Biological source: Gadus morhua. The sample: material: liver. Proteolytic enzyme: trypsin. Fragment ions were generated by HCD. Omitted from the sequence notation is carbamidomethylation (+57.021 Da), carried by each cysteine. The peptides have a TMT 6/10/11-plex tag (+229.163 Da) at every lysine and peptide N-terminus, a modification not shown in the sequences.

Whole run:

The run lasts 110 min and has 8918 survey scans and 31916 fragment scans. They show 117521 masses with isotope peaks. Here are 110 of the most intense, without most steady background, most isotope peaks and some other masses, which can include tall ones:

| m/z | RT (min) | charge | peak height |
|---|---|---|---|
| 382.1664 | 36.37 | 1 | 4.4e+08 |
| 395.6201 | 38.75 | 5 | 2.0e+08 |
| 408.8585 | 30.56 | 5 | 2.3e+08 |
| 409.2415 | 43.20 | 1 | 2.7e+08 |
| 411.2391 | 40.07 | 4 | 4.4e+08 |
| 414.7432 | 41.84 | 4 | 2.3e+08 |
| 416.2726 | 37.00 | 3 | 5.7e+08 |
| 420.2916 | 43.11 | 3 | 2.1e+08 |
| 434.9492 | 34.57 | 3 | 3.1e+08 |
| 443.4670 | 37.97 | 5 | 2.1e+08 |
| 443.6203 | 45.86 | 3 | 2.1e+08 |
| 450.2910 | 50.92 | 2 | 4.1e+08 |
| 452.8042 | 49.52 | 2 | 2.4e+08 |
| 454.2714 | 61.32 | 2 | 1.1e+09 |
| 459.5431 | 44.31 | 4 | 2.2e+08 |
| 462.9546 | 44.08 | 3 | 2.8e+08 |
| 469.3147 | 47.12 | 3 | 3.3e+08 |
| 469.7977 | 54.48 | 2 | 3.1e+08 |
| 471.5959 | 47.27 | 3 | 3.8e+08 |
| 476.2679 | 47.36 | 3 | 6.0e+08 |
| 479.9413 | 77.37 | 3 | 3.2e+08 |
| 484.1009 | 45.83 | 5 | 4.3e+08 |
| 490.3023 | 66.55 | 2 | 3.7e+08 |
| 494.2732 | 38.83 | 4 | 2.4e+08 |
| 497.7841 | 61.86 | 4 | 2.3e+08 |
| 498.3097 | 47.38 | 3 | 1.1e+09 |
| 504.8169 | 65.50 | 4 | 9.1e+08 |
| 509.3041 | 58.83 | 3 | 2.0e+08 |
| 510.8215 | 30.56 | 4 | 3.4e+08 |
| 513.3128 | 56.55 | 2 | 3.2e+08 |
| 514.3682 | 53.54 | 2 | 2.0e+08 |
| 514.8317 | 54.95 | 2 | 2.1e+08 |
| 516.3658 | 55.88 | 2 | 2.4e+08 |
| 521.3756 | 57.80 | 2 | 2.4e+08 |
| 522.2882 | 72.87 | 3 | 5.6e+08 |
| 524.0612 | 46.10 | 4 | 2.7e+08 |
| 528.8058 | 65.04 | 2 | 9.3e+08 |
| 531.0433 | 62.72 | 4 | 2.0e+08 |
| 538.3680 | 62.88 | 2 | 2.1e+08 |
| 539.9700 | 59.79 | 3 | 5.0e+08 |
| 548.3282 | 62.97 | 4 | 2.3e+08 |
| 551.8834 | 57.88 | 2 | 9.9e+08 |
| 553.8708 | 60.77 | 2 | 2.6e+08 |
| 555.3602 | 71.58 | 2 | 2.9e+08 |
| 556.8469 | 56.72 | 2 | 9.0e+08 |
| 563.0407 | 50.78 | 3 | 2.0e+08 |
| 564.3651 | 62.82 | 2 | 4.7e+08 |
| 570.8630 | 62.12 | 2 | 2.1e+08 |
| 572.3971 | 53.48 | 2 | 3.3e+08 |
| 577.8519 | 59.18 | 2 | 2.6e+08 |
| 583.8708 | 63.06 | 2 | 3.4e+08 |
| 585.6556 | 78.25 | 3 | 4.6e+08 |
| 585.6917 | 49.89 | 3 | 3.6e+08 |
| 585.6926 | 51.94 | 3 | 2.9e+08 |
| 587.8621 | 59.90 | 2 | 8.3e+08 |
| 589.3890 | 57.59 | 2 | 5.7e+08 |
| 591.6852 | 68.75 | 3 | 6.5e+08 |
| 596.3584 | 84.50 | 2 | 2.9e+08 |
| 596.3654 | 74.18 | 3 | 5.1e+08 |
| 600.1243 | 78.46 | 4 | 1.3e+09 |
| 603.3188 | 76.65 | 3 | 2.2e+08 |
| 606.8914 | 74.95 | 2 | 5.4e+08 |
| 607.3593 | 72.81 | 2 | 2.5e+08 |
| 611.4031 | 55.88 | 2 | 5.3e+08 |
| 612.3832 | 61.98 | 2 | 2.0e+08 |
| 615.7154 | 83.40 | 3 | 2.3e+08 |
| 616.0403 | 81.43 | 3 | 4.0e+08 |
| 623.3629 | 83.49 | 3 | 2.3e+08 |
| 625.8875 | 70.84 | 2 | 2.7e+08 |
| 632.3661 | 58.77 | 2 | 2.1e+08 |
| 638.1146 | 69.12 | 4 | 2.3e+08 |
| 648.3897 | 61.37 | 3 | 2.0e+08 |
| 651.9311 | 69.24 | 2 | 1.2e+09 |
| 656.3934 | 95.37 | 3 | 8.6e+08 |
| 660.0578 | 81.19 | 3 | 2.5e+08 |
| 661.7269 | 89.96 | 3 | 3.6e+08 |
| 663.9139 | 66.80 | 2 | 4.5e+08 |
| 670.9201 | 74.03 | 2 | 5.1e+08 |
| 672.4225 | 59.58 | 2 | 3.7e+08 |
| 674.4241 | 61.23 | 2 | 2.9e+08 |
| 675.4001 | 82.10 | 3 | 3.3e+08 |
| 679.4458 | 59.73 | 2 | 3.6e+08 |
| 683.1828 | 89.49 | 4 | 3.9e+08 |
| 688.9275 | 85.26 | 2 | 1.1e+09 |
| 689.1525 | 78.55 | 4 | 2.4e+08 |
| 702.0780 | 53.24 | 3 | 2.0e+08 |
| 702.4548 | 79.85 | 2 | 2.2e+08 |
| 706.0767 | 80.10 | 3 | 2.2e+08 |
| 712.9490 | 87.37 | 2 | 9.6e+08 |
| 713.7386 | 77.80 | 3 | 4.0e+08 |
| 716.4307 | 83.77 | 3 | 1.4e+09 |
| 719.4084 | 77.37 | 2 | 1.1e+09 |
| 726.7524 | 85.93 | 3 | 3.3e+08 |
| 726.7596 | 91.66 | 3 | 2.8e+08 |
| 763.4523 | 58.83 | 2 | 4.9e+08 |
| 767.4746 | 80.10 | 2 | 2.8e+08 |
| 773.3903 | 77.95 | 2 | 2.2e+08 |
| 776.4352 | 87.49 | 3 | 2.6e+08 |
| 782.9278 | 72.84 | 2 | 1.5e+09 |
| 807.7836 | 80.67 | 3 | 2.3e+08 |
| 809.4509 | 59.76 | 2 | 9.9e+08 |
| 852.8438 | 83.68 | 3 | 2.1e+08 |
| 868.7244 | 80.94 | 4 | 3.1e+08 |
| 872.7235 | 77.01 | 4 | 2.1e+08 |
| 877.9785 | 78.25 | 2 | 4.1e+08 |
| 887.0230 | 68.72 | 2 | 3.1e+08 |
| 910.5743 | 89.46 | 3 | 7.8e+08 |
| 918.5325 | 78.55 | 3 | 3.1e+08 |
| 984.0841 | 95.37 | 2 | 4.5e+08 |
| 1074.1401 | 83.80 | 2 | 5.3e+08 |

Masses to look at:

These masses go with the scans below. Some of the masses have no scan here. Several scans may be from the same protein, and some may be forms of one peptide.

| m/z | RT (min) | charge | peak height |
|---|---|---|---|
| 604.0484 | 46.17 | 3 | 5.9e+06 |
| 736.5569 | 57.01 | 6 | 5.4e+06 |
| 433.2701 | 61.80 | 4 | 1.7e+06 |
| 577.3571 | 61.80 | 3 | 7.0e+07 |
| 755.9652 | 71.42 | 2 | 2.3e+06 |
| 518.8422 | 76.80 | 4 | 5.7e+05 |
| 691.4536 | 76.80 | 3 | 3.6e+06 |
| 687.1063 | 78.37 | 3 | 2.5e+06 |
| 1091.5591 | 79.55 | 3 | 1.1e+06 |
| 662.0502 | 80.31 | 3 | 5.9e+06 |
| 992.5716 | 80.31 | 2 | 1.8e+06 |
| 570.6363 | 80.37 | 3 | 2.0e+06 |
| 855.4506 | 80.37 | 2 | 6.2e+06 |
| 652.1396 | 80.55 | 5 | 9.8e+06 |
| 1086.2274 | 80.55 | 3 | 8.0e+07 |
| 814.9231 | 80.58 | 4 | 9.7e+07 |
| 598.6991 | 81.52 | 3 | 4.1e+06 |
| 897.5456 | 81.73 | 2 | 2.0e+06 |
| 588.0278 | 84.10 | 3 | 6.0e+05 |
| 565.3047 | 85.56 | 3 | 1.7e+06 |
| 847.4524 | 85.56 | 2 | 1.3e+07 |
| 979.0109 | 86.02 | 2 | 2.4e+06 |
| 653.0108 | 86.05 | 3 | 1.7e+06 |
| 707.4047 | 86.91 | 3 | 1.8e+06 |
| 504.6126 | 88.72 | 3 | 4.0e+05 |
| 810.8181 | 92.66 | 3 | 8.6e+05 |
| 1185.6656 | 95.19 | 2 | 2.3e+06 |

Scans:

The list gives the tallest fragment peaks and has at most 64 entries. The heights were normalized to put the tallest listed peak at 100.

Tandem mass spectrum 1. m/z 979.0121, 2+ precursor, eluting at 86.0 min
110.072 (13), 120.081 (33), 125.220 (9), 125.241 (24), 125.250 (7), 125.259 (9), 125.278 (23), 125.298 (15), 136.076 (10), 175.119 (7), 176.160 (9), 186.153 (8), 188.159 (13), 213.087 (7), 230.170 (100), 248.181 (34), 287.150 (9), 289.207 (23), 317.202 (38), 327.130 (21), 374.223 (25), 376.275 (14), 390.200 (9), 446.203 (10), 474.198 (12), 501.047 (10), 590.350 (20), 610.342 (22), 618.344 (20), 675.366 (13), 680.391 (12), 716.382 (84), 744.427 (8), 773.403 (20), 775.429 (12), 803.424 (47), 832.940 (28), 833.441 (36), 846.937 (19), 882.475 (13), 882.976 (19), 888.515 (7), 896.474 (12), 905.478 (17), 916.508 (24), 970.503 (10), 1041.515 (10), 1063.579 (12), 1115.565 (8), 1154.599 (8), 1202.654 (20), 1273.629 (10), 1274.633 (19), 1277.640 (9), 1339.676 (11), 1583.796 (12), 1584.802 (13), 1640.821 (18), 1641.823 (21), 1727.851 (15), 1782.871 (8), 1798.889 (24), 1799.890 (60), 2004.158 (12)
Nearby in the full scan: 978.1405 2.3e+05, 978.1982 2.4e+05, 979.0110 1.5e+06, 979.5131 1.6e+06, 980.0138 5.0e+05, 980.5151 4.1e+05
Best match: SGPFGQIFRPDNFVF
Posterior probability: 98%
From: Tubulin beta chain (tubb5, A0A8C4ZP37)
Identified fragments: tag ion (230.170) | b11^2 (716.382) | b6 (803.424) | b1 (317.202) | imm(F) (120.081) | b2 (374.223) | b7 (916.508) | a1 (289.207) | b9^2 (610.342) | internal-PDN (327.130) | y14+i (1641.823) | a4 (590.350) | b4 (618.344) | b9-NH3 (1202.654) | b12^2 (773.403) | b13^2 (846.937) | y14 (1640.821) | y13+i (1584.802) | b5 (675.366) | b14^2 (896.474) | b8 (1063.579) | internal-PDNF (474.198) | a6 (775.429) | y13 (1583.796) | y11 (1339.676) | p-NH3^2 (970.503) | y8 (1041.515) | y9 (1154.599) | a7 (888.515)

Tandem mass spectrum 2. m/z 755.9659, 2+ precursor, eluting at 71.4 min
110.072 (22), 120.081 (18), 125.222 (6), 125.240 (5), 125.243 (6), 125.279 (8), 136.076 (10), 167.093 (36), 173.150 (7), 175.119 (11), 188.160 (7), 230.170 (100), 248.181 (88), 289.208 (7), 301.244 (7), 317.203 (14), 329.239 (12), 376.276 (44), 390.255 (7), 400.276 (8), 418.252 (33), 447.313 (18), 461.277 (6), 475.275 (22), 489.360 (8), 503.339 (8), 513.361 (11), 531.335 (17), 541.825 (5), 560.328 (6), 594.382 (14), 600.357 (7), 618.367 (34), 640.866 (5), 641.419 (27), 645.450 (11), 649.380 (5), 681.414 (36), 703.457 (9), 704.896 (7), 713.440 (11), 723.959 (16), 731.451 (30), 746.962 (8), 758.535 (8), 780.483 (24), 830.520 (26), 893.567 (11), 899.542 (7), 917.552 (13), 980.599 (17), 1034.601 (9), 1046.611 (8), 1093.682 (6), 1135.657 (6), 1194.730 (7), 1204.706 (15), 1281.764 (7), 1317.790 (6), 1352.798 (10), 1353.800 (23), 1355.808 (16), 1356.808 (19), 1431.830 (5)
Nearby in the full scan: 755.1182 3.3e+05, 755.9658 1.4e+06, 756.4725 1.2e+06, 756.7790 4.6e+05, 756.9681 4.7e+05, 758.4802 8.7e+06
Best match: STLSLVSFAK
Posterior probability: 99%
From: All-trans-retinol 13,14-reductase (A0A8C4ZYC8)
Identified fragments: tag ion (230.170) | y1 (376.276) | y4 (681.414) | b4 (618.367) | b2 (418.252) | b5 (731.451) | b6 (830.520) | y5 (780.483) | imm(F) (120.081) | y2 (447.313) | y7 (980.599) | b3 (531.335) | b1 (317.203) | y3 (594.382) | b7 (917.552) | b5-H2O (713.440) | y6 (893.567) | a5 (703.457) | a3 (503.339) | b8-H2O (1046.611) | p-H2O^2 (746.962) | b7-H2O (899.542) | b4-H2O (600.357) | a1 (289.208) | y9 (1194.730) | a2 (390.255) | y8 (1093.682) | b9 (1135.657)

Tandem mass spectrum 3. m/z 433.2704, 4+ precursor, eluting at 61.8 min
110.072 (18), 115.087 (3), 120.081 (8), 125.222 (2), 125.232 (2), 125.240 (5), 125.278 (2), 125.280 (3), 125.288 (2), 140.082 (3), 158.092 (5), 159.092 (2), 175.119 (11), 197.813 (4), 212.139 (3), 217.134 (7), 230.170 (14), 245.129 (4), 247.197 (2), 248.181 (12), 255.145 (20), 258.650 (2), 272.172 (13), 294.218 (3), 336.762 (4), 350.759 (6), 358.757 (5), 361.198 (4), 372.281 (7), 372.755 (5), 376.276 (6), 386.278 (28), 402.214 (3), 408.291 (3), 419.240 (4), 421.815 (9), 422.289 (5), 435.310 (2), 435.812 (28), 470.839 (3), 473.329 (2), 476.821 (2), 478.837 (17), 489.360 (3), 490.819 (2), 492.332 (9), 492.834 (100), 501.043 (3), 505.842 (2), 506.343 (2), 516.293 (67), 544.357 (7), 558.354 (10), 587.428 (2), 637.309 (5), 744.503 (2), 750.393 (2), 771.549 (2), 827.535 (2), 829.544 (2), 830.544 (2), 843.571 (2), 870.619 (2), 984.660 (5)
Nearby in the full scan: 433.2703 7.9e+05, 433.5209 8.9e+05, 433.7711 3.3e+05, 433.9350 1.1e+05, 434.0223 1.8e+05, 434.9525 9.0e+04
Best match: KLAVNMVPFPR
Posterior probability: 99%
From: Tubulin beta chain (tubb5, A0A8C4ZP37)
Identified fragments: b5^2 (492.834) | y4 (516.293) | b4^2 (435.812) | b3^2 (386.278) | y2-NH3 (255.145) | tag ion (230.170) | y2 (272.172) | y1 (175.119) | b6^2 (558.354) | imm(F) (120.081) | internal-PF-CO (217.134) | b2^2 (350.759) | b5 (984.660) | y1-NH3 (158.092) | internal-PF (245.129) | y3 (419.240) | y3-NH3 (402.214) | b1^2 (294.218) | y4^2 (258.650) | b3 (771.549) | b4 (870.619) | b1 (587.428)

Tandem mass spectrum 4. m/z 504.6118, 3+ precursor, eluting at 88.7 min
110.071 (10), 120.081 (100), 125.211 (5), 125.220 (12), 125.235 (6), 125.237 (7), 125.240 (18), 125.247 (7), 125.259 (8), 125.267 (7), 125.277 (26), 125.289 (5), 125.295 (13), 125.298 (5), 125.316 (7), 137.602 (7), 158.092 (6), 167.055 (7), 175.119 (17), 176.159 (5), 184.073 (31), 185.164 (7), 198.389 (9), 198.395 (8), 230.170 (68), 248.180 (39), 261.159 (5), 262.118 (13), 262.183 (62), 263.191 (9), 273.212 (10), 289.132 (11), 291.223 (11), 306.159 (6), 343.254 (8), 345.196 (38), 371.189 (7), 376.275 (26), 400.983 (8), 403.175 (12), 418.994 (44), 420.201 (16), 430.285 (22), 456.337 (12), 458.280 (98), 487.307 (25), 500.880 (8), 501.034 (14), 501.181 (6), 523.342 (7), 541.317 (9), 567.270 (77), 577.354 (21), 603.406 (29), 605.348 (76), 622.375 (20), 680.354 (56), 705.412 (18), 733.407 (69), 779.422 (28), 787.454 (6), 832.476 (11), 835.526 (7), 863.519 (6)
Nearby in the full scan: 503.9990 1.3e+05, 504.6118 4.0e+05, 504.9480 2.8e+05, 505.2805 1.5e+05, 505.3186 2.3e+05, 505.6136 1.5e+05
Best match: DLFQVIFNMR
Posterior probability: 99%
From: PID domain-containing protein (dab2, A0A8C5F652)
Identified fragments: imm(F) (120.081) | b2 (458.280) | y4 (567.270) | b3 (605.348) | b4 (733.407) | tag ion (230.170) | y5 (680.354) | b1 (345.196) | y6 (779.422) | a2 (430.285) | a3 (577.354) | a4 (705.412) | y1 (175.119) | y3 (420.201) | internal-FN (262.118) | y3-NH3 (403.175) | b5 (832.476) | y2-NH3 (289.132) | y1-NH3 (158.092) | y2 (306.159) | internal-LF (261.159)

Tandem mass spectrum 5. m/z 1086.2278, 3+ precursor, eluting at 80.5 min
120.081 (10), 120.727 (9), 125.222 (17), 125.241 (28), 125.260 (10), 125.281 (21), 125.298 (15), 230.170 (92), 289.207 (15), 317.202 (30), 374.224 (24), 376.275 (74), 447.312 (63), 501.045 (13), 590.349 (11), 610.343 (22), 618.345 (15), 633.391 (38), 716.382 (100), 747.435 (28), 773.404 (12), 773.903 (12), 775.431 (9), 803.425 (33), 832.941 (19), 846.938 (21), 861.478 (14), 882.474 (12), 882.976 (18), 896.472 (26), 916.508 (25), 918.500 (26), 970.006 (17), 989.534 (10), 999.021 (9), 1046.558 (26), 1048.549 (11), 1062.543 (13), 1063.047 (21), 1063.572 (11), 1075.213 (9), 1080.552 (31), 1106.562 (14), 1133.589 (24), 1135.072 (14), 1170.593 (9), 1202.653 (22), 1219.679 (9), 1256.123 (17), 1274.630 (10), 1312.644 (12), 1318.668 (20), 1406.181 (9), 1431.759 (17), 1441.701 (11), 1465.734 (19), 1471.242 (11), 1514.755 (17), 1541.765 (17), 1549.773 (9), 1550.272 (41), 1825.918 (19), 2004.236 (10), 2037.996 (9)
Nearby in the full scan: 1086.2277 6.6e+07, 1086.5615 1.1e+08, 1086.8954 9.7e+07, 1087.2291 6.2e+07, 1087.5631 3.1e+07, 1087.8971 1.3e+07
Relative to scan 1, this peptide measures about 1299.65 Da heavier. Shared peaks include that scan's b6, b7, b8, b9^2, b11^2, b12^2, b13^2 and b14^2.
Best match: SGPFGQIFRPDNFVFGQSGAGNNWAK
Posterior probability: 99%
From: Tubulin beta chain (tubb5, A0A8C4ZP37)
Identified fragments: b11^2 (716.382) | tag ion (230.170) | y1 (376.275) | y2 (447.312) | y3 (633.391) | b6 (803.425) | p-NH3^3 (1080.552) | b1 (317.202) | y4 (747.435) | y6 (918.500) | y8 (1046.558) | b14^2 (896.472) | b7 (916.508) | y9 (1133.589) | b2 (374.224) | b9^2 (610.343) | b9-NH3 (1202.653) | b17^2+i (1063.047) | b13^2 (846.938) | y11 (1318.668) | y15 (1825.918) | y12 (1465.734) | b11 (1431.759) | b15^2 (970.006) | b4 (618.345) | a1 (289.207) | y5 (861.478) | b17^2 (1062.543) | y13-H2O^2 (773.903) | b23^2 (1312.644) | b12^2 (773.404) | b8 (1063.572) | a4 (590.349) | y7 (989.534) | imm(F) (120.081) | b9 (1219.679) | a6 (775.431) | y17 (2037.996)

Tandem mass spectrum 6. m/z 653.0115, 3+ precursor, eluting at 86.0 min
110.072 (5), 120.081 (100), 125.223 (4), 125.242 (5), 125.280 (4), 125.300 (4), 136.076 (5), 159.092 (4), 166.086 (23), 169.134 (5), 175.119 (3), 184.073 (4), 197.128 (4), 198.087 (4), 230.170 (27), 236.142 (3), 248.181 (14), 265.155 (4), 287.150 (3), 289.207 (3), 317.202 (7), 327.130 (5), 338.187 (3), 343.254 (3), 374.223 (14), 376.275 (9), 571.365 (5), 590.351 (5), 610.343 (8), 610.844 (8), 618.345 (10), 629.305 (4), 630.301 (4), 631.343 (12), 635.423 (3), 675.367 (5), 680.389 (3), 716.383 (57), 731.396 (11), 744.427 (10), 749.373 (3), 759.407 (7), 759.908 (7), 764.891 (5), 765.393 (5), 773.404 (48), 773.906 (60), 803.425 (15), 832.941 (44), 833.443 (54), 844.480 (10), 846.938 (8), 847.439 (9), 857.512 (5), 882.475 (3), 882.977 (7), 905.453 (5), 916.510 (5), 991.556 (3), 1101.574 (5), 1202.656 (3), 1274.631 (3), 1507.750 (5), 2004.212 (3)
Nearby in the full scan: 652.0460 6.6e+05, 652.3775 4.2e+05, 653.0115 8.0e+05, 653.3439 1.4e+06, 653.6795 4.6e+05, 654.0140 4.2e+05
The same neutral mass as scan 1, at another charge and at about the same time. Recurring here: scan 1's b4, b5, b6, b7, b9^2, b11^2, b12^2 and b13^2.
Best match: SGPFGQIFRPDNFVF
Posterior probability: 98%
From: Tubulin beta chain (tubb5, A0A8C4ZP37)
Identified fragments: imm(F) (120.081) | b12^2+i (773.906) | b11^2 (716.383) | b12^2 (773.404) | tag ion (230.170) | y1 (166.086) | b6 (803.425) | b2 (374.223) | b4 (618.345) | b13^2+i (847.439) | b9^2+i (610.844) | b13^2 (846.938) | b9^2 (610.343) | b1 (317.202) | b7 (916.510) | b12-NH3^2+i (765.393) | b5 (675.367) | b12-NH3^2 (764.891) | a4 (590.351) | internal-PDN (327.130) | y2 (265.155) | b9-NH3 (1202.656) | a1 (289.207)

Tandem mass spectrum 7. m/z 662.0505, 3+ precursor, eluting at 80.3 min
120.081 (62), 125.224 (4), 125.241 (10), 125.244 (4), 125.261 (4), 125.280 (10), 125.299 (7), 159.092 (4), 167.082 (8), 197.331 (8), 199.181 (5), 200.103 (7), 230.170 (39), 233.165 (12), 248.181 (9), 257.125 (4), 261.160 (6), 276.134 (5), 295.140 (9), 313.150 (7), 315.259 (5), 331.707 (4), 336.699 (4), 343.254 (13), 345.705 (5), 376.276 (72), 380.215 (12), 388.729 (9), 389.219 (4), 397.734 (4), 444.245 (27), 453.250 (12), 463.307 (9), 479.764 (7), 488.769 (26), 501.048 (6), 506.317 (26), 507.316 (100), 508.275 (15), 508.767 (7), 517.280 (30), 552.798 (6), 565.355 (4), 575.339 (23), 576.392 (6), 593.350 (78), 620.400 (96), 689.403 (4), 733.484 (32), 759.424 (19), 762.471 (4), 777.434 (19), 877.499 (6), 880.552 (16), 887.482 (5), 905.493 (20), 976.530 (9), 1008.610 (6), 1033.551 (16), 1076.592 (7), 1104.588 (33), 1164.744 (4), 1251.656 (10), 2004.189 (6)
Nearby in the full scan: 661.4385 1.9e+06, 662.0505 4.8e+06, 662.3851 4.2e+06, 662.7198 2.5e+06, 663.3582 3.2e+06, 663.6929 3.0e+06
Best match: LYSPSQAGAFILMK
Posterior probability: 99%
From: Stress-70 protein, mitochondrial (hspa9, A0A8C4ZI89)
Identified fragments: y2 (507.316) | y3 (620.400) | b3 (593.350) | y1 (376.276) | imm(F) (120.081) | tag ion (230.170) | b9 (1104.588) | y4 (733.484) | b2 (506.317) | b3-H2O (575.339) | b6 (905.493) | b5 (777.434) | b5-H2O (759.424) | y5 (880.552) | b8 (1033.551) | b1 (343.254) | internal-FI-CO (233.165) | b10 (1251.656) | internal-PSQ-H2O (295.140) | b7 (976.530) | internal-PSQ (313.150) | internal-QA (200.103) | a9 (1076.592) | y7 (1008.610) | a6 (877.499) | internal-FI (261.160) | b6-H2O (887.482) | a1 (315.259) | internal-GAF (276.134) | internal-GAFI (389.219) | internal-QAG (257.125) | a3 (565.355)

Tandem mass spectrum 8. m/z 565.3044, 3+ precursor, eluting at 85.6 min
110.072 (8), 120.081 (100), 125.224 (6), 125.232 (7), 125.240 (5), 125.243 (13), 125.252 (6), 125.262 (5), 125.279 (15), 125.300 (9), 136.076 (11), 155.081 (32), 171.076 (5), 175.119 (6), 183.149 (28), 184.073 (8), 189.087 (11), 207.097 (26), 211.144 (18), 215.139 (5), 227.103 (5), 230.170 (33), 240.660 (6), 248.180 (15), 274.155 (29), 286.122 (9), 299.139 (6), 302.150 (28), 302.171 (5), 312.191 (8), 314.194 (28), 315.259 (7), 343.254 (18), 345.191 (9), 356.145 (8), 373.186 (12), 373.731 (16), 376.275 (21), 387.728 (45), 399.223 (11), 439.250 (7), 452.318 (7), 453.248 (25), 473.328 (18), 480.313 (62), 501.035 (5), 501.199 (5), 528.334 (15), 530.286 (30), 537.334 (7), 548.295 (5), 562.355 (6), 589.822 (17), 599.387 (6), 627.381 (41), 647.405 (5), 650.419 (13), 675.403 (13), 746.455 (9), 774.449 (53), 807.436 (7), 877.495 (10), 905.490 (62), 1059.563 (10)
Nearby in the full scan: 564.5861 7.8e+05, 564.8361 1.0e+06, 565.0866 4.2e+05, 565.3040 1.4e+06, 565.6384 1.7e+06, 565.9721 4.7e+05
Best match: LHFFMPGFAPLTS
Posterior probability: 99%
From: Tubulin beta chain (tubb5, A0A8C4ZP37)
Identified fragments: imm(F) (120.081) | b5 (905.490) | b2 (480.313) | b4 (774.449) | b4^2 (387.728) | b3 (627.381) | tag ion (230.170) | internal-PG (155.081) | b7^2 (530.286) | internal-PL-CO (183.149) | internal-PGF (302.150) | b3^2 (314.194) | y2 (207.097) | b5^2 (453.248) | internal-PL (211.144) | b1 (343.254) | internal-PGFA (373.186) | y2-H2O (189.087) | y4-H2O (399.223) | a5 (877.495) | b7 (1059.563) | a4 (746.455) | internal-MPG (286.122) | imm(H) (110.072) | internal-PLT (312.191) | a1 (315.259) | a2 (452.318) | b2^2 (240.660) | a3 (599.387) | internal-LT (215.139) | y3-H2O (302.171)

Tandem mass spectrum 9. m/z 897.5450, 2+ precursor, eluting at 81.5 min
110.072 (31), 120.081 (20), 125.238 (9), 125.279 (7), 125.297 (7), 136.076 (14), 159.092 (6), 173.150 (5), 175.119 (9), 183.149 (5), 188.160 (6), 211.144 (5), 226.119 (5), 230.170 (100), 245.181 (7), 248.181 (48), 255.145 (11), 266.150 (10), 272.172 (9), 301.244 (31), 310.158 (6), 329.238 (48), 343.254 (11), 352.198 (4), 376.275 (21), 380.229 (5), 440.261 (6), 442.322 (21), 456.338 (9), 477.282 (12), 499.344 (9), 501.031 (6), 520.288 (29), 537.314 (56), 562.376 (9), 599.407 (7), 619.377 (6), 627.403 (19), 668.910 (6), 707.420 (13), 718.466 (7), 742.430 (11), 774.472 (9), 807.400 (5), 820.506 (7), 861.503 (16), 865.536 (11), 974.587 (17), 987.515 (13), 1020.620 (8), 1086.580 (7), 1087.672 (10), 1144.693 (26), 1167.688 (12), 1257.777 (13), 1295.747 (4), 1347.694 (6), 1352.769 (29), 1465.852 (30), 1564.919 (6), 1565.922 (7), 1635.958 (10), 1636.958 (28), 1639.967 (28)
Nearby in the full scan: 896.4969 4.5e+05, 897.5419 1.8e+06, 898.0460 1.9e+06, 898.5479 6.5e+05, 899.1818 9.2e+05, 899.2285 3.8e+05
Best match: VLGQFSLIGIPPAPR
Posterior probability: 99%
From: Stress-70 protein, mitochondrial (hspa9, A0A8C4ZI89)
Identified fragments: tag ion (230.170) | y5 (537.314) | b1 (329.238) | a1 (301.244) | y14 (1465.852) | y5-NH3 (520.288) | y13 (1352.769) | b9 (1144.693) | b2 (442.322) | imm(F) (120.081) | b4 (627.403) | b7 (974.587) | b6 (861.503) | y7 (707.420) | b10 (1257.777) | y11 (1167.688) | y2-NH3 (255.145) | internal-PPA (266.150) | b8 (1087.672) | b3 (499.344) | y2 (272.172) | b5 (774.472) | y1 (175.119) | y10 (1020.620) | y8 (820.506) | a4 (599.407) | y4 (440.261) | internal-IP-CO (183.149) | internal-IP (211.144) | y12 (1295.747)

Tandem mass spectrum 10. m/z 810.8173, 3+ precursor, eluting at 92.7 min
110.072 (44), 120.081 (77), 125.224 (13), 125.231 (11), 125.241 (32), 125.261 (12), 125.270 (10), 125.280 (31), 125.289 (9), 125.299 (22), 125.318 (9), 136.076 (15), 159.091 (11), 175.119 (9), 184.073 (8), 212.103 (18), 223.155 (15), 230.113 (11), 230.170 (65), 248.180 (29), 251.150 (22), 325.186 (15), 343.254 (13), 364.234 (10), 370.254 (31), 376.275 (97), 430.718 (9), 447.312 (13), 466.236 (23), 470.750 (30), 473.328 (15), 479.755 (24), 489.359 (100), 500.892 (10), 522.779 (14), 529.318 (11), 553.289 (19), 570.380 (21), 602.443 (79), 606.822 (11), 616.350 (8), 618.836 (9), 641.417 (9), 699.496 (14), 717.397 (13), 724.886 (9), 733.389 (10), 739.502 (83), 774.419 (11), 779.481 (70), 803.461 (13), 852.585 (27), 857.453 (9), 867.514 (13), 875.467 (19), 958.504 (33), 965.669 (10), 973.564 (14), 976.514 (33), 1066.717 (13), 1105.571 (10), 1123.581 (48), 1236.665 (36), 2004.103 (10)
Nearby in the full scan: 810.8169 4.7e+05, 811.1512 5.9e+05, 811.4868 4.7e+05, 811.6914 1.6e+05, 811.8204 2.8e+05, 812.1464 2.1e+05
Best match: IGESTGTTFIQTLIHLLK
Posterior probability: 99%
From: Solute carrier family 36 member 1 (slc36a1, A0A8C5AST1)
Identified fragments: y2 (489.359) | y1 (376.275) | y4 (739.502) | y3 (602.443) | imm(F) (120.081) | tag ion (230.170) | b9 (1123.581) | imm(H) (110.072) | b10 (1236.665) | b8 (976.514) | b8-H2O (958.504) | y4^2 (370.254) | y5 (852.585) | internal-IH (251.150) | b7 (875.467) | internal-QT-H2O (212.103) | internal-IH-CO (223.155) | y7 (1066.717) | b1 (343.254) | b5 (717.397) | internal-QT (230.113) | b3 (529.318) | b6 (774.419) | internal-LIH (364.234) | b9-H2O (1105.571) | y6 (965.669) | b7-H2O (857.453) | b4 (616.350)

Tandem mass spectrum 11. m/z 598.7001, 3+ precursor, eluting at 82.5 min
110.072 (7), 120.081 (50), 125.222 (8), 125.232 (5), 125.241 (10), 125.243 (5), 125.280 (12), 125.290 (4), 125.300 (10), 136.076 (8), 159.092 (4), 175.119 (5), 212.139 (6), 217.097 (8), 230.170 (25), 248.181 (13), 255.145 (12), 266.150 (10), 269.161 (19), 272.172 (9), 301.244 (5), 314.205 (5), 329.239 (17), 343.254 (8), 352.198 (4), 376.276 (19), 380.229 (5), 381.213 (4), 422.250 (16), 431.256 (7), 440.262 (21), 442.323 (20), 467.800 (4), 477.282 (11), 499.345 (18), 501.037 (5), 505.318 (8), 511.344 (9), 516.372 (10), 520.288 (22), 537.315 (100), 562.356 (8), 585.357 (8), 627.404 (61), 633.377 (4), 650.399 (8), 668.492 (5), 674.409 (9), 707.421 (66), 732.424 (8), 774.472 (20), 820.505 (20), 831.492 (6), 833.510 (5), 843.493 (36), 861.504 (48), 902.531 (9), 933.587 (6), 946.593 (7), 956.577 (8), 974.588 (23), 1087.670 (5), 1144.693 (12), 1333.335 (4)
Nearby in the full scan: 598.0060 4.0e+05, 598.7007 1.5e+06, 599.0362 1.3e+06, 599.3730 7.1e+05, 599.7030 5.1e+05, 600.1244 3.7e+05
Same neutral mass as scan 9, at another charge. Recurring here: that scan's b8, b9, y1, y2, y4, y5, y7 and y8.
Best match: VLGQFSLIGIPPAPR
Posterior probability: 99%
From: Stress-70 protein, mitochondrial (hspa9, A0A8C4ZI89)
Identified fragments: y5 (537.315) | y7 (707.421) | b4 (627.404) | imm(F) (120.081) | b6 (861.504) | b6-H2O (843.493) | tag ion (230.170) | b7 (974.588) | y5-NH3 (520.288) | y4 (440.262) | y8 (820.505) | b5 (774.472) | b2 (442.323) | y5^2 (269.161) | b3 (499.345) | b1 (329.239) | y4-H2O (422.250) | y2-NH3 (255.145) | b9 (1144.693) | internal-PPA (266.150) | y2 (272.172) | y6 (650.399) | b7-H2O (956.577) | a7 (946.593) | y9 (933.587) | internal-SLI (314.205) | a1 (301.244) | b8 (1087.670) | a6 (833.510) | y1 (175.119) | y6-NH3 (633.377)

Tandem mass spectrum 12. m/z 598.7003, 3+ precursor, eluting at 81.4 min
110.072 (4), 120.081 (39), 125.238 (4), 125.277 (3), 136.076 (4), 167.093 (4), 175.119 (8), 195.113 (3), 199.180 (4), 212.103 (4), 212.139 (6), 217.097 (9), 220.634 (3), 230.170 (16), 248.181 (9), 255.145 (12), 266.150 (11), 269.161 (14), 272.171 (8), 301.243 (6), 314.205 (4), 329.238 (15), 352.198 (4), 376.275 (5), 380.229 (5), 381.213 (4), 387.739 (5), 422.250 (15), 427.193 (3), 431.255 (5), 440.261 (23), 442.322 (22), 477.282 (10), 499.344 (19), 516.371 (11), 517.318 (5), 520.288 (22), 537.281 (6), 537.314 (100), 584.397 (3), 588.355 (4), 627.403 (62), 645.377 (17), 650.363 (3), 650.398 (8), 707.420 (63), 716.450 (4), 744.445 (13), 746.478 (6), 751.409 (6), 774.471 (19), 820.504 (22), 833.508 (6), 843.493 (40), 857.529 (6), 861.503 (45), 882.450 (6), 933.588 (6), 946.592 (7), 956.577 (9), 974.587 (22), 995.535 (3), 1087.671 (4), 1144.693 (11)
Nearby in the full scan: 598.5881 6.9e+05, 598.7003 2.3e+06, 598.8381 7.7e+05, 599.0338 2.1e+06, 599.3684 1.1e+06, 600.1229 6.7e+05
The same precursor as scan 11. The peaks in common include scan 11's y2, y4, y5, y5^2, y6, y7, y8 and y9.
Best match: VLGQFSLIGIPPAPR
Posterior probability: 99%
From: Stress-70 protein, mitochondrial (hspa9, A0A8C4ZI89)
Identified fragments: y5 (537.314) | y7 (707.420) | b4 (627.403) | b6 (861.503) | b6-H2O (843.493) | imm(F) (120.081) | y4 (440.261) | y8 (820.504) | b7 (974.587) | b2 (442.322) | y5-NH3 (520.288) | b5 (774.471) | b3 (499.344) | tag ion (230.170) | b1 (329.238) | y4-H2O (422.250) | y5^2 (269.161) | y2-NH3 (255.145) | internal-PPA (266.150) | b9 (1144.693) | b7-H2O (956.577) | y1 (175.119) | y6 (650.398) | y2 (272.171) | a7 (946.592) | a6 (833.508) | a5 (746.478) | y9 (933.588) | a1 (301.243) | b8 (1087.671) | internal-SLI (314.205) | internal-PP (195.113) | y4^2 (220.634)

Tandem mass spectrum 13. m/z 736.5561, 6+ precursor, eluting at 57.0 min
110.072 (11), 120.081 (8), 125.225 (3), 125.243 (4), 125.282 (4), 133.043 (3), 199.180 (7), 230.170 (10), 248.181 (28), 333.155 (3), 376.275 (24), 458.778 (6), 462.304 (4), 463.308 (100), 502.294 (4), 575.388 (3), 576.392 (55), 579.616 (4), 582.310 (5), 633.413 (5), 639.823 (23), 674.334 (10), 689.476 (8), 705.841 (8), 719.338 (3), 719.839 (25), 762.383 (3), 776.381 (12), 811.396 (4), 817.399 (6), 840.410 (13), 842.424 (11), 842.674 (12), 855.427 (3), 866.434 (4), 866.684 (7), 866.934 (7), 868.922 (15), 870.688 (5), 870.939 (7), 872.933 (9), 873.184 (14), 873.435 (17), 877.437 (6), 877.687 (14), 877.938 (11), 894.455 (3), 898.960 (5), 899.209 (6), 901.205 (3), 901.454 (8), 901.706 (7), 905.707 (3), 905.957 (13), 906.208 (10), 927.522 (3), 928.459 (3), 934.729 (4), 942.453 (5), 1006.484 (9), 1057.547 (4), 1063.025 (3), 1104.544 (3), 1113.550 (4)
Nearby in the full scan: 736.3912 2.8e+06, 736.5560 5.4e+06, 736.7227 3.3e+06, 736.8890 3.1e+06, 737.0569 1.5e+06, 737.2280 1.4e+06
Best match: KEAESCDCLQGFQLTHSLGGGTGSGM(ox)GTLLISKIR selected as M+2
Posterior probability: 90%
From: Tubulin beta chain (tubb5, A0A8C4ZP37)
Identified fragments: b8^2 (719.839) | b7^2 (639.823) | b11^2 (868.922) | b10^2 (840.410) | b9^2 (776.381) | imm(H) (110.072) | tag ion (230.170) | b13^2 (1006.484) | imm(F) (120.081) | b4^2 (458.778) | b17^3 (817.399) | b12^2 (942.453) | b6^2 (582.310) | b5^2 (502.294) | b15^2 (1113.550) | b14^2 (1063.025) | b15-H2O^2 (1104.544) | imm(C(cam)) (133.043) | internal-QGF (333.155)

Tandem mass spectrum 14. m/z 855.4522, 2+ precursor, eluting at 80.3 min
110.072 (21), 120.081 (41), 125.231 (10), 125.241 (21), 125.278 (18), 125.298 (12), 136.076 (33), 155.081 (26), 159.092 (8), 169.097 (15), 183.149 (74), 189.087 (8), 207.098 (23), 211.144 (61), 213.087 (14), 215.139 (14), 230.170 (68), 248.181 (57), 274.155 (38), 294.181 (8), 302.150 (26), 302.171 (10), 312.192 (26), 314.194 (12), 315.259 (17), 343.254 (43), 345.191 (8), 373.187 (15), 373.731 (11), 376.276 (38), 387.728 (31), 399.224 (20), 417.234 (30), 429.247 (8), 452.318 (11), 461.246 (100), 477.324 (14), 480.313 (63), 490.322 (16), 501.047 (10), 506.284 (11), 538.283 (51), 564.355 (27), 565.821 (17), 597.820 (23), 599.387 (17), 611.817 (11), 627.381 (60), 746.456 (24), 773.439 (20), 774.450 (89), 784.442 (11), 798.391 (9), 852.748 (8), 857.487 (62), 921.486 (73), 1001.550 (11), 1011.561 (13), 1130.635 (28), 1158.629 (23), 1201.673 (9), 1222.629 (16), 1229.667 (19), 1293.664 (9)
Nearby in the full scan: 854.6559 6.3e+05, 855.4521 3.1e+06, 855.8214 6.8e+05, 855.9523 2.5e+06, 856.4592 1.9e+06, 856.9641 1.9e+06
Against scan 8, the neutral mass is about 16.00 Da heavier. The peaks in common include that scan's b1, b2, b3, b4 and y2. Moved by the same mass, divided by the ion's charge: that scan's b5 to 921.486, b7^2 to 538.283.
Best match: LHFFM(ox)PGFAPLTS
Posterior probability: 99%
From: Tubulin beta chain (tubb5, A0A8C4ZP37)
Identified fragments: b4 (774.450) | b5 (921.486) | tag ion (230.170) | b2 (480.313) | b5-CH4SO (857.487) | b3 (627.381) | b7^2 (538.283) | b1 (343.254) | imm(F) (120.081) | y4 (417.234) | internal-PGF (302.150) | internal-PLT (312.192) | a4 (746.456) | y2 (207.098) | b8-CH4SO (1158.629) | imm(H) (110.072) | y4-H2O (399.224) | b9-CH4SO (1229.667) | a1 (315.259) | a3 (599.387) | b8 (1222.629) | internal-PGFA (373.187) | b7-CH4SO (1011.561) | b8^2 (611.817) | a2 (452.318) | y3-H2O (302.171) | b9 (1293.664) | internal-FAPL (429.247) | internal-PLT-H2O (294.181) | y2-H2O (189.087)

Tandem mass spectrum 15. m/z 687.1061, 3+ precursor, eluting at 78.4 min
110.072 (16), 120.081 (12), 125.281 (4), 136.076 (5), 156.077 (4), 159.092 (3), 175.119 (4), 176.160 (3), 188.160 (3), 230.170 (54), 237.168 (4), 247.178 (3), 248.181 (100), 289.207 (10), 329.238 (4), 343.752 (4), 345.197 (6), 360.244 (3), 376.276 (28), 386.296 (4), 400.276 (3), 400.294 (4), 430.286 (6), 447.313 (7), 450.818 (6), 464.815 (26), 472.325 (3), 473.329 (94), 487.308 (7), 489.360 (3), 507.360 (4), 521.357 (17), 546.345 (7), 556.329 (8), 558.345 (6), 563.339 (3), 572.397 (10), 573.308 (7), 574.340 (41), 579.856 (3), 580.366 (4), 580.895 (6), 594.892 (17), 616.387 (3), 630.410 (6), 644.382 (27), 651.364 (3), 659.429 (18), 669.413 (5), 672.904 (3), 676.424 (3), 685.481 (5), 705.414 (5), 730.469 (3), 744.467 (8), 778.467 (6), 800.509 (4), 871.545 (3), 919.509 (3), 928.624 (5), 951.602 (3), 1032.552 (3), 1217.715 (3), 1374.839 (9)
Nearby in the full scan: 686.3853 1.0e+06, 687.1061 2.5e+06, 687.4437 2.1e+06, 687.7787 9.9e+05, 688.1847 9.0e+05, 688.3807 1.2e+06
Best match: VKIELFADIVPK
Posterior probability: 99%
From: Peptidyl-prolyl cis-trans isomerase (A0A8C4ZL51)
Identified fragments: y2 (473.329) | tag ion (230.170) | y1 (376.276) | b4^2 (464.815) | b6^2 (594.892) | b5^2 (521.357) | imm(F) (120.081) | y3 (572.397) | b8 (1374.839) | b9^2 (744.467) | b7^2 (630.410) | b4 (928.624) | y4 (685.481) | b2^2 (343.752) | y2^2 (237.168) | b1 (329.238) | b3^2 (400.294) | y5 (800.509) | y6 (871.545)

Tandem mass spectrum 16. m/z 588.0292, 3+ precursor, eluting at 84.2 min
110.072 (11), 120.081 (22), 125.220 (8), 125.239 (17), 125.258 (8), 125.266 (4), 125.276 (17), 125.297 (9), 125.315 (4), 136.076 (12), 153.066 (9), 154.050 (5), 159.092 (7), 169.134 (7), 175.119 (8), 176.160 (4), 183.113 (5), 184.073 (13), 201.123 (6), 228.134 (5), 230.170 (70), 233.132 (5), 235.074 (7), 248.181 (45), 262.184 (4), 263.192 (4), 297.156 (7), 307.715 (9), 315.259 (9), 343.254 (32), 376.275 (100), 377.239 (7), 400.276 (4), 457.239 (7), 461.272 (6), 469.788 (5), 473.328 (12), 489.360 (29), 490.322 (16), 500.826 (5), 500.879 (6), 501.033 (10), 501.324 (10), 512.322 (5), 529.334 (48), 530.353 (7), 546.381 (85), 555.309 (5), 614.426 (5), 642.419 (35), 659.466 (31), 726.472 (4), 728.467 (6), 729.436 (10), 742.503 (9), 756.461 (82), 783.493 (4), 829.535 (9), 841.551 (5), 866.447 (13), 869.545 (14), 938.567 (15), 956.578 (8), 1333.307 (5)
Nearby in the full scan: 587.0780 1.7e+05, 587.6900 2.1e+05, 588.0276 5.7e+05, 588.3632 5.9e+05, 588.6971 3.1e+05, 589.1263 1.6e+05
Best match: IWINISM(ox)LGIK
Posterior probability: 99%
From: PID domain-containing protein (dab2, A0A8C5F652)
Identified fragments: y1 (376.275) | y3 (546.381) | b4 (756.461) | tag ion (230.170) | b2 (529.334) | b3 (642.419) | b1 (343.254) | y4 (659.466) | y2 (489.360) | b6-H2O (938.567) | b5 (869.545) | y5-CH4SO (742.503) | y6-CH4SO (829.535) | a1 (315.259) | b6 (956.578) | internal-SM(ox) (235.074) | imm(W) (159.092) | a4 (728.467) | internal-IS (201.123) | internal-IS-H2O (183.113) | a3 (614.426) | a5 (841.551) | internal-IN (228.134)

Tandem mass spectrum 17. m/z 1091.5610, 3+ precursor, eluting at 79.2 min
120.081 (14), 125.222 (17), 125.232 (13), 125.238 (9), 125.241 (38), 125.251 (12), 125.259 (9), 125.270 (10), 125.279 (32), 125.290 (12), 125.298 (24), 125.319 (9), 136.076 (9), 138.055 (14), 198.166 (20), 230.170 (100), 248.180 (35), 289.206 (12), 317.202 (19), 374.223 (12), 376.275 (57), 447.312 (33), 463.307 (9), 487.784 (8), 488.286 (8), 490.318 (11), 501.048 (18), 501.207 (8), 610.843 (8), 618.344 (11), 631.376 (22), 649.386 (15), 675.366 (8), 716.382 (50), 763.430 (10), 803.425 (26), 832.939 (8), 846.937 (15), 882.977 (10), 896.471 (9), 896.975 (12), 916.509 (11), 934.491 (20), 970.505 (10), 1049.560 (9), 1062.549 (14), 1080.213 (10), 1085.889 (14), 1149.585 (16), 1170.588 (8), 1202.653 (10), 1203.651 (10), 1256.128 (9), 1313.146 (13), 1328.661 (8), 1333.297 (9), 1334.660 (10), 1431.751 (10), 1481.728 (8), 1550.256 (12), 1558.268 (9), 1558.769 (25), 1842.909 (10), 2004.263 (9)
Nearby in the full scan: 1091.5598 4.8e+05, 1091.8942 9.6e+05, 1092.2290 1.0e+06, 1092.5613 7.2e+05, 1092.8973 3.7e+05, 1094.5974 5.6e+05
Against scan 5, this peptide measures about 16.00 Da heavier. Recurring here: scan 5's b6, b7, b11, b11^2, b13^2, b14^2, y1 and y2. Moved by the same mass: scan 5's y3 to 649.386, y4 to 763.430, y6 to 934.491, y8 to 1062.549, y9 to 1149.585.
Best match: SGPFGQIFRPDNFVFGQSGAGNNW(ox)AK
Posterior probability: 75%
Competing matches: none of these, probability 25%
From: Tubulin beta chain (tubb5, A0A8C4ZP37), if the peptide is right
Identified fragments: tag ion (230.170) | y1 (376.275) | b11^2 (716.382) | y2 (447.312) | b6 (803.425) | y3-H2O (631.376) | y6 (934.491) | b1 (317.202) | y9 (1149.585) | b13^2 (846.937) | y3 (649.386) | y8 (1062.549) | p-NH3^3 (1085.889) | imm(F) (120.081) | b14^2+i (896.975) | b2 (374.223) | a1 (289.206) | b7 (916.509) | b4 (618.344) | b11 (1431.751) | y4 (763.430) | b9-NH3+i (1203.651) | b9-NH3 (1202.653) | y11 (1334.660) | b14^2 (896.471) | y12 (1481.728) | b5 (675.366)

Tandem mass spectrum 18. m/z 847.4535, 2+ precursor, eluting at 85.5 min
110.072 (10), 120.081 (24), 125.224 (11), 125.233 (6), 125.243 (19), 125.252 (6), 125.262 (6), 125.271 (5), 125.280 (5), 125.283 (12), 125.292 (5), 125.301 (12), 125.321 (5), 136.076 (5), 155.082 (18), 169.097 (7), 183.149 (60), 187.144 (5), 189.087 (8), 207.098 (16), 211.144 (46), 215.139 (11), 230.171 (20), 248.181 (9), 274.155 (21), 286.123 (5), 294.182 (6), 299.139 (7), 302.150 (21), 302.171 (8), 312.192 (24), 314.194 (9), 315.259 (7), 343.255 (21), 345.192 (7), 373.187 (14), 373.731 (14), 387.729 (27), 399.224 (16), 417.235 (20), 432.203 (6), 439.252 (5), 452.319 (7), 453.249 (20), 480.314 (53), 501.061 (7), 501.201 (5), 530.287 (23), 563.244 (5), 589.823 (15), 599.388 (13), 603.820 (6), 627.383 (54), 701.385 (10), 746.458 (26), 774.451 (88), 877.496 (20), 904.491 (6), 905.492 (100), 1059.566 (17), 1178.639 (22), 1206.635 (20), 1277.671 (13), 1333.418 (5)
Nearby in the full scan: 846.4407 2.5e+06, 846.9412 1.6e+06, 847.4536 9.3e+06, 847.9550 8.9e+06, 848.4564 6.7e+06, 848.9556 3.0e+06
Same neutral mass as scan 8, at another charge and at about the same time. The peaks in common include that scan's b1, b2, b3, b4, b5, b7, b7^2 and y2.
Best match: LHFFMPGFAPLTS
Posterior probability: 99%
From: Tubulin beta chain (tubb5, A0A8C4ZP37)
Identified fragments: b5 (905.492) | b4 (774.451) | internal-PL-CO (183.149) | b3 (627.383) | b2 (480.314) | internal-PL (211.144) | a4 (746.458) | imm(F) (120.081) | internal-PLT (312.192) | b7^2 (530.287) | a8 (1178.639) | b1 (343.255) | internal-PGF (302.150) | b8 (1206.635) | tag ion (230.171) | y4 (417.235) | a5 (877.496) | internal-PG (155.082) | b7 (1059.566) | y4-H2O (399.224) | y2 (207.098) | internal-PGFA (373.187) | b9 (1277.671) | a3 (599.388) | internal-LT (215.139) | imm(H) (110.072) | y3-H2O (302.171) | y2-H2O (189.087) | a1 (315.259) | a2 (452.319) | internal-AP (169.097) | internal-PLT-H2O (294.182) | internal-HFF (432.203) | b8^2 (603.820) | internal-MPG (286.123) | internal-HFFM (563.244) | internal-LT-CO (187.144)

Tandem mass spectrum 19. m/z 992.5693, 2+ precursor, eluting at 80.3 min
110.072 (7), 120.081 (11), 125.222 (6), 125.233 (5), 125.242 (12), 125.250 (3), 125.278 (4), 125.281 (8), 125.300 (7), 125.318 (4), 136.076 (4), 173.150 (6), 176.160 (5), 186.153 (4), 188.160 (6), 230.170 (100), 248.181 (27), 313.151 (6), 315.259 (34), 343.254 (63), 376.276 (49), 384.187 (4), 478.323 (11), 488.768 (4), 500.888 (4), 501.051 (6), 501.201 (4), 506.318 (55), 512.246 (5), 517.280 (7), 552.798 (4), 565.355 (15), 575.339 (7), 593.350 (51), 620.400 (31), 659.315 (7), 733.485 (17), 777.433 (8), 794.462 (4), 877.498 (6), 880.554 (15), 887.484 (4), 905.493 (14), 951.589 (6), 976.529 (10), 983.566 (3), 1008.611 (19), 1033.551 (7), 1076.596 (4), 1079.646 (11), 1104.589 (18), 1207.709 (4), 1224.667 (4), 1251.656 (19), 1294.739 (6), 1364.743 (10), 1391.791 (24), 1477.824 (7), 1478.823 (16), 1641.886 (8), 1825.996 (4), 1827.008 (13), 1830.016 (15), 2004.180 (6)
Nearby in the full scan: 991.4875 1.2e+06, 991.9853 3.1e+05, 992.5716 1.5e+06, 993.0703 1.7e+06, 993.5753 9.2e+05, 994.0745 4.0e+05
The same neutral mass as scan 7, in a different charge state and at about the same time. Recurring here: scan 7's b8, b9, b10, y1, y3, y4, y5 and y7.
Best match: LYSPSQAGAFILMK
Posterior probability: 99%
From: Stress-70 protein, mitochondrial (hspa9, A0A8C4ZI89)
Identified fragments: tag ion (230.170) | b1 (343.254) | b2 (506.318) | b3 (593.350) | y1 (376.276) | a1 (315.259) | y3 (620.400) | y11 (1391.791) | b10 (1251.656) | y7 (1008.611) | b9 (1104.589) | y4 (733.485) | y12 (1478.823) | a3 (565.355) | y5 (880.554) | b6 (905.493) | a2 (478.323) | imm(F) (120.081) | y8 (1079.646) | b11 (1364.743) | b7 (976.529) | b5 (777.433) | y13 (1641.886) | b12 (1477.824) | b3-H2O (575.339) | b8 (1033.551) | internal-PSQ (313.151) | a6 (877.498) | y6 (951.589) | y10 (1294.739) | internal-PSQAGA (512.246) | a9 (1076.596) | b6-H2O (887.484) | internal-PSQA (384.187) | imm(Y) (136.076) | y9 (1207.709) | p-H2O^2 (983.566)

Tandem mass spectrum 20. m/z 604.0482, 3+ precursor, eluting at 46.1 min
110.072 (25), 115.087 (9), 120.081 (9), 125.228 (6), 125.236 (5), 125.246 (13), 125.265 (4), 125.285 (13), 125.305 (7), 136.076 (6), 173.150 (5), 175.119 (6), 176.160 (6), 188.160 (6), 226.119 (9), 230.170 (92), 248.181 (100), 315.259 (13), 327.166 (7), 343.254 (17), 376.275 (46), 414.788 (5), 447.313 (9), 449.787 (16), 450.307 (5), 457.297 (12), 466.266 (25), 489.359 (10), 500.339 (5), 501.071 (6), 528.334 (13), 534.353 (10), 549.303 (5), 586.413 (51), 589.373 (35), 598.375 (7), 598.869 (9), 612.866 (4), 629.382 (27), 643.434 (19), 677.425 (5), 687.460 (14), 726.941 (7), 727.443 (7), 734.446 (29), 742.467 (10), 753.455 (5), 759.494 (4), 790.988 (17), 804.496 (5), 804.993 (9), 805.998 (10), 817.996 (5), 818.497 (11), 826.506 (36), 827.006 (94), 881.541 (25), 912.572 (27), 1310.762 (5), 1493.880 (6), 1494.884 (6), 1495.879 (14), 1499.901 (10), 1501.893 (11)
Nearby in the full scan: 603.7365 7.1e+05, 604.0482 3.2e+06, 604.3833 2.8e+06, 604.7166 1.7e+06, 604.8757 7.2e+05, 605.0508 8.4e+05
Best match: LNATIRPQTPLK
Posterior probability: 99%
From: All-trans-retinol 13,14-reductase (A0A8C4ZYC8)
Identified fragments: tag ion (230.170) | y3 (586.413) | y1 (376.275) | y11^2 (734.446) | y6 (912.572) | b4 (629.382) | b6-NH3 (881.541) | b1 (343.254) | b6^2 (449.787) | y4 (687.460) | a1 (315.259) | b3 (528.334) | b2 (457.297) | b5 (742.467) | y2 (489.359) | internal-PQT (327.166) | p-NH3^3 (598.375) | y10^2 (677.425) | a3 (500.339) | b9^2 (612.866)

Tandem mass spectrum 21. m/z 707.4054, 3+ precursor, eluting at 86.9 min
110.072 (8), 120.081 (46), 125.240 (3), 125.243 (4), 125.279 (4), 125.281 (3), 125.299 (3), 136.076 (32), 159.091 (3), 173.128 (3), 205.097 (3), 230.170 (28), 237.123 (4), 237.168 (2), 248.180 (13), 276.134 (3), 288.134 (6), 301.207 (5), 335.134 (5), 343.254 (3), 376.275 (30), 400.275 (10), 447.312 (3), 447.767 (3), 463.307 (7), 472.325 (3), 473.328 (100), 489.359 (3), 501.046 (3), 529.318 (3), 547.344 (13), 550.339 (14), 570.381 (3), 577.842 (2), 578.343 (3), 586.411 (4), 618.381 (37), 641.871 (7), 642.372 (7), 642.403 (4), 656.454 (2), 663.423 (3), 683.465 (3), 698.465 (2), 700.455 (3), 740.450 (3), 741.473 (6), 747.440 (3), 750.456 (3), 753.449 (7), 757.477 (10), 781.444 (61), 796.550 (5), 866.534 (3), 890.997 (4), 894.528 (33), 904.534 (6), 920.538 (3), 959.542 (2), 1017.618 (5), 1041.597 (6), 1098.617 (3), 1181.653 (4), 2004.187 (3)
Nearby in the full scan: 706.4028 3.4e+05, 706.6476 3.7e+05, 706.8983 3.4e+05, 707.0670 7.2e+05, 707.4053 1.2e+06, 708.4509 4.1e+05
Best match: AVFAYIFGTYGNIPK selected as M+1
Posterior probability: 99%
From: All-trans-retinol 13,14-reductase (A0A8C4ZYC8)
Identified fragments: y2 (473.328) | b5 (781.444) | imm(F) (120.081) | b4 (618.381) | b6 (894.528) | imm(Y) (136.076) | y1 (376.275) | tag ion (230.170) | b3 (547.344) | y5 (757.477) | b2 (400.275) | a5 (753.449) | b7 (1041.597) | b1 (301.207) | internal-YGN (335.134) | y3 (586.411) | b9-H2O (1181.653) | internal-FG (205.097) | y5-NH3 (740.450) | b8 (1098.617) | y4 (700.455) | y6 (920.538) | a6 (866.534) | y2^2 (237.168)

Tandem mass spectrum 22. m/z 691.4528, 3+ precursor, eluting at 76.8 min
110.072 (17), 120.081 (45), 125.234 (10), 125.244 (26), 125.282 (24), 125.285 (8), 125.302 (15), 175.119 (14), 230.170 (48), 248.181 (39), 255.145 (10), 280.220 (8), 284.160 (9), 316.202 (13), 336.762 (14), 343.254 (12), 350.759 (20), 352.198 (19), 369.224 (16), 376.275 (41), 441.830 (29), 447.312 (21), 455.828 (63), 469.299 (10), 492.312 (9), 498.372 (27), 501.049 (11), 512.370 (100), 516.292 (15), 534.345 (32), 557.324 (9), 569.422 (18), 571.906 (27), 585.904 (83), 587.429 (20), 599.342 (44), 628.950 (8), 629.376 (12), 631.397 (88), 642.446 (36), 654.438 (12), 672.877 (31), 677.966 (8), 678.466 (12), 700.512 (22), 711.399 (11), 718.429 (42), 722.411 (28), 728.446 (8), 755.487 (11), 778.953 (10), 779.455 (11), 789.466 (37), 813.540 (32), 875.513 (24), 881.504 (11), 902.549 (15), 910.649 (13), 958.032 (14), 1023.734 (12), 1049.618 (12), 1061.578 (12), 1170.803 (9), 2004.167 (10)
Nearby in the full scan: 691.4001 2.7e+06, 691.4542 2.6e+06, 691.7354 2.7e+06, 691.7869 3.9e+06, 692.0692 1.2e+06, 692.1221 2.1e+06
Best match: KIPLLFLASPSAK
Posterior probability: 99%
From: All-trans-retinol 13,14-reductase (A0A8C4ZYC8)
Identified fragments: b5^2 (512.370) | y4 (631.397) | b6^2 (585.904) | b4^2 (455.828) | tag ion (230.170) | imm(F) (120.081) | y5 (718.429) | y1 (376.275) | y6 (789.466) | b7^2 (642.446) | y3 (534.345) | b2 (700.512) | y2 (447.312) | b2^2 (350.759) | b1 (587.429) | y7 (902.549) | y4^2 (316.202) | b4 (910.649) | b8^2+i (678.466) | b5 (1023.734) | y8 (1049.618) | b6 (1170.803) | b8^2 (677.966)
Likely co-fragmented peptide: STRPGVAIADFVIFPPR [z=3] - y1 (175.119) | y3 (369.224) | y4 (516.292) | y5 (629.376) | y6 (728.446) | y7 (875.513) | y9 (1061.578)

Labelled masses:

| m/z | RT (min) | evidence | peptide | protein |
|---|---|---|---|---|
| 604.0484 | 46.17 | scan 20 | LNATIRPQTPLK | All-trans-retinol 13,14-reductase (A0A8C4ZYC8) |
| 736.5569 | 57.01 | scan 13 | KEAESCDCLQGFQLTHSLGGGTGSGM(ox)GTLLISKIR selected as M+2 | tubb5 |
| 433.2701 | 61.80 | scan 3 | KLAVNMVPFPR | tubb5 |
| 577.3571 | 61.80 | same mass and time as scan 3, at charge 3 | KLAVNMVPFPR | tubb5 |
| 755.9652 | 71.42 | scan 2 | STLSLVSFAK | All-trans-retinol 13,14-reductase (A0A8C4ZYC8) |
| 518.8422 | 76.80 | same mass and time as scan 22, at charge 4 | KIPLLFLASPSAK | All-trans-retinol 13,14-reductase (A0A8C4ZYC8) |
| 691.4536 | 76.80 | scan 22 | KIPLLFLASPSAK | All-trans-retinol 13,14-reductase (A0A8C4ZYC8) |
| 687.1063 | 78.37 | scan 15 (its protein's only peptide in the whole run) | VKIELFADIVPK | Peptidyl-prolyl cis-trans isomerase (A0A8C4ZL51) (rests on one peptide) |
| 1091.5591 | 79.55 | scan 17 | SGPFGQIFRPDNFVFGQSGAGNNW(ox)AK (uncertain) | tubb5, if the peptide is right |
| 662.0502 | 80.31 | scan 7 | LYSPSQAGAFILMK | hspa9 |
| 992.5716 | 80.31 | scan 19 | LYSPSQAGAFILMK | hspa9 |
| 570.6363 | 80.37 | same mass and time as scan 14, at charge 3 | LHFFM(ox)PGFAPLTS | tubb5 |
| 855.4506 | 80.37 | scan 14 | LHFFM(ox)PGFAPLTS | tubb5 |
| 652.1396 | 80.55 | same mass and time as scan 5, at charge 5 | SGPFGQIFRPDNFVFGQSGAGNNWAK | tubb5 |
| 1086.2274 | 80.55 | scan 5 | SGPFGQIFRPDNFVFGQSGAGNNWAK | tubb5 |
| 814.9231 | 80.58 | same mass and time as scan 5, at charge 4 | SGPFGQIFRPDNFVFGQSGAGNNWAK | tubb5 |
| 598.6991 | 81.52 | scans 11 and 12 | VLGQFSLIGIPPAPR | hspa9 |
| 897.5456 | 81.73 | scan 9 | VLGQFSLIGIPPAPR | hspa9 |
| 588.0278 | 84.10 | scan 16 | IWINISM(ox)LGIK | dab2 |
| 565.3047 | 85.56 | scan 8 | LHFFMPGFAPLTS | tubb5 |
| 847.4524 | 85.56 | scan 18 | LHFFMPGFAPLTS | tubb5 |
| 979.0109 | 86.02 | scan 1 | SGPFGQIFRPDNFVF | tubb5 |
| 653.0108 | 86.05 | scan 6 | SGPFGQIFRPDNFVF | tubb5 |
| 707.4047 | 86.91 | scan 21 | AVFAYIFGTYGNIPK selected as M+1 | All-trans-retinol 13,14-reductase (A0A8C4ZYC8) |
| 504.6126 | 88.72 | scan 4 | DLFQVIFNMR | dab2 |
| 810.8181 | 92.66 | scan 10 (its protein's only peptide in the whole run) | IGESTGTTFIQTLIHLLK | slc36a1 (rests on one peptide) |
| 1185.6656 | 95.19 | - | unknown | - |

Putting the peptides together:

- Scans 1, 3, 5, 6, 8, 13, 14 and 18: 5 peptides of Tubulin beta chain (tubb5, A0A8C4ZP37). These scans cover residues 78-103, 122-156 and 252-275 of its 444 residues. Scan 17 may belong here too.
- Scans 2, 20, 21 and 22: 4 peptides of All-trans-retinol 13,14-reductase (A0A8C4ZYC8). These scans cover residues 295-309, 472-484, 496-505 and 587-598 of its 650 residues.
- Scans 4 and 16: 2 peptides of PID domain-containing protein (dab2, A0A8C5F652). These scans cover residues 104-114 and 175-184 of its 786 residues.
- Scans 7, 9, 11, 12 and 19: 2 peptides of Stress-70 protein, mitochondrial (hspa9, A0A8C4ZI89). These scans cover residues 160-173 and 499-513 of its 700 residues.